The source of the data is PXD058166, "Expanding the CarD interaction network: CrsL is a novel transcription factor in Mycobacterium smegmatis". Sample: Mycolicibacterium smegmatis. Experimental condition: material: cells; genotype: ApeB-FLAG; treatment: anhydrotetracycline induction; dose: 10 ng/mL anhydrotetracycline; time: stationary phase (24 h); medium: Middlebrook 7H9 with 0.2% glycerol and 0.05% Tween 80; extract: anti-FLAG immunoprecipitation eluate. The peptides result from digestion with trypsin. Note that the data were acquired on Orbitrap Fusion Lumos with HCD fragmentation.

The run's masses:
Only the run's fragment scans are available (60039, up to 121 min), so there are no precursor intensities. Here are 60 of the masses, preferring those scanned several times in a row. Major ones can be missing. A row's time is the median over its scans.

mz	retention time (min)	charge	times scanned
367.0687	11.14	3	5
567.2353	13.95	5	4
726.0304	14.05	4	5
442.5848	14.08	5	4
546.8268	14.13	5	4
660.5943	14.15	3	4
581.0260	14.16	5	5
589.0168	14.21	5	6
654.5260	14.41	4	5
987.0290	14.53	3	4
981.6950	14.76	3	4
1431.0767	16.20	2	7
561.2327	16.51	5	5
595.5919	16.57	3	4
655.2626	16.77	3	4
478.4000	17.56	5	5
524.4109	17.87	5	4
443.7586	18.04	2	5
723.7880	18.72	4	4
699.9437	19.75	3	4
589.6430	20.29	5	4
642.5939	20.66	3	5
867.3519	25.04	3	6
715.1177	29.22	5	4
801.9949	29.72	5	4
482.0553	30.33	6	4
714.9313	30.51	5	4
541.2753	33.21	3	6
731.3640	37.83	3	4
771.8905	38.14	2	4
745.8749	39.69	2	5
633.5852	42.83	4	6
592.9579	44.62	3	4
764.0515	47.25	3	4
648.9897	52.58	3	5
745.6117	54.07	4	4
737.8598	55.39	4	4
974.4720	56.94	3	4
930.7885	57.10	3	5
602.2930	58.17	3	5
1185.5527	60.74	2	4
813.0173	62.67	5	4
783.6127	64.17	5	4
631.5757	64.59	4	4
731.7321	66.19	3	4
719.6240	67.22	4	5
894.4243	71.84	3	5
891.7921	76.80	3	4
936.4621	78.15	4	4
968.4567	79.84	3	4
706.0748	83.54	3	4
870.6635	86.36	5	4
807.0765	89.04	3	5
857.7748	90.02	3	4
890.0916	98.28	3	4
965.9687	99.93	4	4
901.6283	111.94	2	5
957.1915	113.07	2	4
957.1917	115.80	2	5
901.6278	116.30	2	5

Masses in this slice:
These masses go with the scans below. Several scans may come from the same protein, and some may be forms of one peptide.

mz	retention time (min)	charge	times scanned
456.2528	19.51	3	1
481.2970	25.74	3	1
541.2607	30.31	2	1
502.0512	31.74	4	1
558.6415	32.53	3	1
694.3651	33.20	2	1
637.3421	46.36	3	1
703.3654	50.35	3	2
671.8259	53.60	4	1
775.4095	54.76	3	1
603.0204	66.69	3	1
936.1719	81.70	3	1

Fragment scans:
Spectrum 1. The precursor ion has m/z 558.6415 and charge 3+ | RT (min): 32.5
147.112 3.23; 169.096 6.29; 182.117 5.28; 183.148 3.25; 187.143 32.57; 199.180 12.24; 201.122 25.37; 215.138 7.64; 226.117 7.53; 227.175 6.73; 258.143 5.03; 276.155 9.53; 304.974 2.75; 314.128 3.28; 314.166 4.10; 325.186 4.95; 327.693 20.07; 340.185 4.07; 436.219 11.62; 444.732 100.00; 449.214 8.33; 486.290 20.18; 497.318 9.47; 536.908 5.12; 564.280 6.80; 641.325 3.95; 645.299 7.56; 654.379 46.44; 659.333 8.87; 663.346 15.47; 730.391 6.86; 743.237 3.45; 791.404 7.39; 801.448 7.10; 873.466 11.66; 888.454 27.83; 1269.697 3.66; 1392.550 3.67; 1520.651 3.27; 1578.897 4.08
Marked peaks: nothing assigned
Likeliest peptide: unidentified

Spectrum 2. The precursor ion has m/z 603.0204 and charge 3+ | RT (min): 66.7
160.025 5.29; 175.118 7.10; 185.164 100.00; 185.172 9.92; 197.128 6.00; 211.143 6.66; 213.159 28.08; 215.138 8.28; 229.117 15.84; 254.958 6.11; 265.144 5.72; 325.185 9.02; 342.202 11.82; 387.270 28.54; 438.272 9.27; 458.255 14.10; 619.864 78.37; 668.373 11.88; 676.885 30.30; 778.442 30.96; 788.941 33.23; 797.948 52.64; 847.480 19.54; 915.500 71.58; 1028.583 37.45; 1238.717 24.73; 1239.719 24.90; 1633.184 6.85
Marked peaks:
185.164	a_2
619.864	y_10++
915.500	y_7
797.948	y_13++
1028.583	y_8
788.941	y_13-H2O++
778.442	y_6
676.885	y_11++
387.270	y_3
213.159	b_2
1239.719	y_10 iso1
1238.717	y_10
847.480	y_14++
229.117	int. VE
458.255	y_7++
668.373	y_11-NH3++
342.202	b_3
438.272	int. INPL
325.185	int. INP
175.118	y_1
211.143	int. PL
Likeliest peptide: IVEINPLLHYLDIVR 0.99
Source protein: O-antigen export system, permease protein (MSMEG_6369, A0R5Z3)

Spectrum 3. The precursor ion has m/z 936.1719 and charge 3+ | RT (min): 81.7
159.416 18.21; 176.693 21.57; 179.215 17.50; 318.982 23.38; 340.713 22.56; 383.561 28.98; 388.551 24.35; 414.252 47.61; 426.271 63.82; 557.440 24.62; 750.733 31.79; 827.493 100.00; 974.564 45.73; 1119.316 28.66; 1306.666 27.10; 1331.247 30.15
Marked peaks:
827.493	y_8
426.271	b_4
414.252	y_8++
974.564	y_9
Likeliest peptide: LALQIPNFSYGTGVEELFPTVIAQAK 0.60
Source protein: Luciferase-like oxidoreductase (MSMEI_3535, I7FMR4), if the peptide is right

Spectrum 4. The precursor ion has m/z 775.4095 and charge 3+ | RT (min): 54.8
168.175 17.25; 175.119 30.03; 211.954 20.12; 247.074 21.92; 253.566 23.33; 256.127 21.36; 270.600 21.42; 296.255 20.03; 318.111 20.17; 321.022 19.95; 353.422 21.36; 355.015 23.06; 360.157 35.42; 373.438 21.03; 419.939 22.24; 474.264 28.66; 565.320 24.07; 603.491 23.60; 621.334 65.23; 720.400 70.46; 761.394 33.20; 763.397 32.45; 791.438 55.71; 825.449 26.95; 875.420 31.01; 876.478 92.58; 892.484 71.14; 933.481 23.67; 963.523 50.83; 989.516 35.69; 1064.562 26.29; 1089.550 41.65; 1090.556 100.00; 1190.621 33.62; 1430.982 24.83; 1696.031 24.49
Marked peaks:
876.478	b_8
892.484	y_8
720.400	y_6
621.334	y_5
791.438	y_7
963.523	y_9
1089.550	y_21-H2O++
763.397	b_7
175.119	y_1
474.264	y_4
1064.562	y_10
Likeliest peptide: KLAETGYLPDTATATAVFLADR 0.90
Source protein: ATPase associated with various cellular activities (MSMEG_4583, A0R114)

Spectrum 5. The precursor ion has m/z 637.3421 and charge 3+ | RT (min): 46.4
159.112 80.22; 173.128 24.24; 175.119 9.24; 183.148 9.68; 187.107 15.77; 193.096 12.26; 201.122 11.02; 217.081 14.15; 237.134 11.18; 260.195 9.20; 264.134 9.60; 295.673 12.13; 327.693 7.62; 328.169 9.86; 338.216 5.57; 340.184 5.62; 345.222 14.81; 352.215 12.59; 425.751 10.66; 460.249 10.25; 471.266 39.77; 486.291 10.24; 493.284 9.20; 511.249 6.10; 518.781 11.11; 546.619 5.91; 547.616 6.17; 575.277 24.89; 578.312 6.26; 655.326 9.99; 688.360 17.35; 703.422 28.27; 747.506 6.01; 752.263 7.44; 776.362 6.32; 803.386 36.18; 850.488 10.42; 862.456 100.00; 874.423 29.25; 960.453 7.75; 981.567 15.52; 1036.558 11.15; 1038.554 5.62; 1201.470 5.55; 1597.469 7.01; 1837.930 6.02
Marked peaks:
862.456	y_16++
159.112	a_2
803.386	y_7
874.423	y_8
575.277	y_5
688.360	y_6
187.107	b_2
345.222	y_3
295.673	b_6-H2O++
460.249	y_4
175.119	y_1
493.284	b_5-H2O
511.249	y_9++
Likeliest peptide: SVPARPAPLFADIDDVAR 0.99
Source protein: ATPase associated with various cellular activities (MSMEG_4583, A0R114)

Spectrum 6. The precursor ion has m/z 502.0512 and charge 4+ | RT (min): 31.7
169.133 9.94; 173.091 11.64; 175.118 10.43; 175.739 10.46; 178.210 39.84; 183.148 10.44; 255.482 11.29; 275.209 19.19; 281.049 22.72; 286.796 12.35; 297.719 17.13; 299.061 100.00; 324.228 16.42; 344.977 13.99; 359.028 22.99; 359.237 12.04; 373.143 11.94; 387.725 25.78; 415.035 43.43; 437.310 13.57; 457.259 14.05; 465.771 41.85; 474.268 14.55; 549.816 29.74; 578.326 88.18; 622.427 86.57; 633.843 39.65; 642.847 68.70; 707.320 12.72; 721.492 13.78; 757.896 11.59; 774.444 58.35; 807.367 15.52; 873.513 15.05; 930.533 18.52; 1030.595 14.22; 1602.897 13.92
Marked peaks:
578.326	y_12++
622.427	b_6
642.847	y_13++
774.444	y_7
465.771	y_9++
633.843	y_13-H2O++
549.816	y_11++
387.725	y_7++
930.533	y_9
324.228	int. PLL
873.513	y_8
457.259	y_9-NH3++
721.492	b_7
359.237	y_3
175.118	y_1
Likeliest peptide: LGKPLLVEGPAGVGKTELAR 0.90
Source protein: ATPase associated with various cellular activities (MSMEG_4583, A0R114)

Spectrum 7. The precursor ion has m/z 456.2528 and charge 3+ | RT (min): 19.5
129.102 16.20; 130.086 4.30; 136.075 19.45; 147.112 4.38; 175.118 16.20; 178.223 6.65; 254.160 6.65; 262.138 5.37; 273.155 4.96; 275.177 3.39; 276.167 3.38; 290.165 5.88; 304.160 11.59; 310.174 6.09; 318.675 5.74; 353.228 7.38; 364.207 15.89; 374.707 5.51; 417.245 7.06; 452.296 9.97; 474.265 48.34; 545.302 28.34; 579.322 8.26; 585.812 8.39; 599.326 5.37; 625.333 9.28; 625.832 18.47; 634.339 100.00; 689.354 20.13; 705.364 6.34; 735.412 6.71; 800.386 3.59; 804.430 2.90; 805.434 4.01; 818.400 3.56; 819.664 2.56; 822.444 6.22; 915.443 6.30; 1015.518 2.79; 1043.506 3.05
Marked peaks:
634.339	y_12++
474.265	y_4
545.302	y_5
689.354	y_7
175.118	y_1
304.160	y_2
452.296	b_4
625.333	y_12-H2O++
585.812	y_11++
579.322	int. PRVPE
353.228	b_3
417.245	y_3
735.412	b_7
254.160	int. PR
915.443	y_9
822.444	b_8
273.155	y_5++
800.386	y_8-H2O
818.400	y_8
275.177	b_5++
804.430	b_8-H2O
Likeliest peptide: VPRVPEGSAGIER 0.99
Source protein: Hydrolase (MSMEG_0806, A0QQM2)

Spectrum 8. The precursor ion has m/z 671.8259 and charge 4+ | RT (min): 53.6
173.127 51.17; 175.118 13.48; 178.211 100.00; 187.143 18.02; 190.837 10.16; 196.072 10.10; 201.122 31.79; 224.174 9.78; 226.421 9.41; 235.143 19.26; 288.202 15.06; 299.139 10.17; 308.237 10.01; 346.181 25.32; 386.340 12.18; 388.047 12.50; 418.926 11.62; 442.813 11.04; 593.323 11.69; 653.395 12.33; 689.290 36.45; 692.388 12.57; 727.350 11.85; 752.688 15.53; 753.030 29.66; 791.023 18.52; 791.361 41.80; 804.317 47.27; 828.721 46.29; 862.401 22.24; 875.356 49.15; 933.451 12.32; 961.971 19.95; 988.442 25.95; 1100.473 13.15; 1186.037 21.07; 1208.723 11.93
Marked peaks:
173.127	a_2
875.356	y_8
804.317	y_7
828.721	y_22+++
791.361	y_21+++ iso1
689.290	y_6
201.122	b_2
988.442	y_9
346.181	y_3
862.401	y_23+++
1186.037	y_21++
961.971	y_17++
791.023	y_21+++
752.688	y_20+++
175.118	y_1
933.451	y_16++
Likeliest peptide: VTIDAMMGHLEKLQEIADNNDGNR 0.99
Source protein: Hydrolase (MSMEG_0806, A0QQM2)

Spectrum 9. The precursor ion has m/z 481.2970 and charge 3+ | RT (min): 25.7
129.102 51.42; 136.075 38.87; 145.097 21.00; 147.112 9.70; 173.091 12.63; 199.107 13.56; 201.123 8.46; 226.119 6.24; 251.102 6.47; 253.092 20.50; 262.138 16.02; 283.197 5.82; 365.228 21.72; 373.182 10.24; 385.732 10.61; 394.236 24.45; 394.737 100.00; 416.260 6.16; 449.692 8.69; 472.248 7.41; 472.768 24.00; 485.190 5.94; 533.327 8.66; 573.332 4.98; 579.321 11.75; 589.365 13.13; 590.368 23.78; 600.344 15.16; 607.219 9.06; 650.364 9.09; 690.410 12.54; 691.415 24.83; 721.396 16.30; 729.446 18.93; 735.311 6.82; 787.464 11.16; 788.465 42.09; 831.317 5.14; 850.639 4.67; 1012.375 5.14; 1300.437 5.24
Marked peaks:
129.102	y_1-H2O
365.228	y_7++
729.446	y_7
600.344	b_5
373.182	b_3
147.112	y_1
533.327	y_5
472.248	b_4
Likeliest peptide: RTDVKIPVVSVTK 0.90
Source protein: Hydrolase (MSMEG_0806, A0QQM2)

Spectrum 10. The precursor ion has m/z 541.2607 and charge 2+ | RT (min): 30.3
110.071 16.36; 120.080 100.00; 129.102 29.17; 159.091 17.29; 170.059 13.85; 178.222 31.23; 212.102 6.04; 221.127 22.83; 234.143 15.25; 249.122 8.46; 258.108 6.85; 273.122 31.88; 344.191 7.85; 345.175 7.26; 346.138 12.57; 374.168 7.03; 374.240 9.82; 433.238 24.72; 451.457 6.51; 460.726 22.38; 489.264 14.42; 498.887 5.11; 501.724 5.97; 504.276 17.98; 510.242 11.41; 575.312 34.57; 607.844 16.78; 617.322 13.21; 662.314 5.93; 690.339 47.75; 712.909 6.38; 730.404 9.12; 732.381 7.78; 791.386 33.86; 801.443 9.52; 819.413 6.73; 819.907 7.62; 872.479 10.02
Marked peaks:
120.080	imm F
690.339	y_7
575.312	y_6
791.386	y_8
273.122	b_2-H2O
129.102	y_1-H2O
433.238	y_4
221.127	int. FT-CO
460.726	y_9-H2O++
504.276	y_5
234.143	y_2
249.122	int. FT
344.191	y_3-H2O
345.175	y_3-NH3
374.168	b_3-H2O
258.108	int. DAA
Likeliest peptide: (+42.01)-TFTDAAAQSK 0.99
Source protein: O-antigen export system, permease protein (MSMEG_6369, A0R5Z3)
Apparently also in the isolation window: MGHAGAIISGGKGTADEKFAALQDAGVK, 5+, precursor 540.88. Ions: y_4 374.240, y_5 489.264, y_6 617.322, y_7 730.404, y_8 801.443, y_9 872.479

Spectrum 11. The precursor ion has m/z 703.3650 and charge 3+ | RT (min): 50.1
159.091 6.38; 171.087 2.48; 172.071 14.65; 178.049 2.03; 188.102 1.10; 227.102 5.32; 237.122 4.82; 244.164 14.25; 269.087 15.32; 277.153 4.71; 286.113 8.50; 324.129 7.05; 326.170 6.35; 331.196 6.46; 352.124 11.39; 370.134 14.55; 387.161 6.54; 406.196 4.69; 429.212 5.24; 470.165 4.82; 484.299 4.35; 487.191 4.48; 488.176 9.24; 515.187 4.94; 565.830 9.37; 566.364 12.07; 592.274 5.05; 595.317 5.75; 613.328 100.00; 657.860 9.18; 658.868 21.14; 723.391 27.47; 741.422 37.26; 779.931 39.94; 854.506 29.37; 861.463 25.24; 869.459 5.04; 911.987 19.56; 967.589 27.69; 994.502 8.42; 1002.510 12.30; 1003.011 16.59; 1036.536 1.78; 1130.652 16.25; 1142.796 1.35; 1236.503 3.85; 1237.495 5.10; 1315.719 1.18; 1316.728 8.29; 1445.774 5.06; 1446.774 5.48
Marked peaks: nothing assigned
Likeliest peptide: not identified

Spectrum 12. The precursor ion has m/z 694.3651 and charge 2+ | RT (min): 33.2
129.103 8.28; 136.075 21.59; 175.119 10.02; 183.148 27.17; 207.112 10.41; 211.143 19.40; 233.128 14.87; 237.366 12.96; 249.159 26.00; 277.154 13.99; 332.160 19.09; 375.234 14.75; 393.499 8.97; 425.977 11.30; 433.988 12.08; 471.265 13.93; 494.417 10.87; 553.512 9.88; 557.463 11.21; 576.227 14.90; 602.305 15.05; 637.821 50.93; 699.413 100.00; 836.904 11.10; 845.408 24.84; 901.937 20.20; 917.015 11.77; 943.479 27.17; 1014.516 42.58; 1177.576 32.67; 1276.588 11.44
Marked peaks:
699.413	y_6
637.821	y_11++
1014.516	y_9
1177.576	y_10
183.148	a_2
943.479	y_8
136.075	imm Y
211.143	b_2
332.160	int. PYA
576.227	int. PYAED
375.234	y_3
175.119	y_1
Likeliest peptide: LPYAEDPQVTVR 0.99
Source protein: Hydrolase (MSMEG_0806, A0QQM2)

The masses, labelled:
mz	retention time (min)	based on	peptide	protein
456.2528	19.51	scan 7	VPRVPEGSAGIER	Hydrolase (A0QQM2)
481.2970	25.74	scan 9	RTDVKIPVVSVTK	Hydrolase (A0QQM2)
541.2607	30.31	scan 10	(+42.01)-TFTDAAAQSK	O-antigen export system, permease protein (A0R5Z3)
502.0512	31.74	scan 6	LGKPLLVEGPAGVGKTELAR	ATPase associated with various cellular activities (A0R114)
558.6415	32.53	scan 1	unlabelled	-
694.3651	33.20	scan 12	LPYAEDPQVTVR	Hydrolase (A0QQM2)
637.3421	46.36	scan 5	SVPARPAPLFADIDDVAR	ATPase associated with various cellular activities (A0R114)
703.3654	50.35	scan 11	unlabelled	-
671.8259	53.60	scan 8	VTIDAMMGHLEKLQEIADNNDGNR	Hydrolase (A0QQM2)
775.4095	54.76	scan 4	KLAETGYLPDTATATAVFLADR	ATPase associated with various cellular activities (A0R114)
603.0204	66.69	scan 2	IVEINPLLHYLDIVR	O-antigen export system, permease protein (A0R5Z3)
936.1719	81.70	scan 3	LALQIPNFSYGTGVEELFPTVIAQAK (uncertain)	Luciferase-like oxidoreductase (I7FMR4), if the peptide is right

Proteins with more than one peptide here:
- Scans 2 and 10: 2 peptides of O-antigen export system, permease protein (MSMEG_6369, A0R5Z3). These scans cover residues 2-11 and 220-234 of its 276 residues.
- Scans 4, 5 and 6: 3 peptides of ATPase associated with various cellular activities (MSMEG_4583, A0R114). These scans cover residues 2-61 of its 298 residues.
- Scans 7, 8, 9 and 12: 4 peptides of Hydrolase (MSMEG_0806, A0QQM2). These scans cover residues 58-81, 115-126, 216-228 and 373-385 of its 503 residues.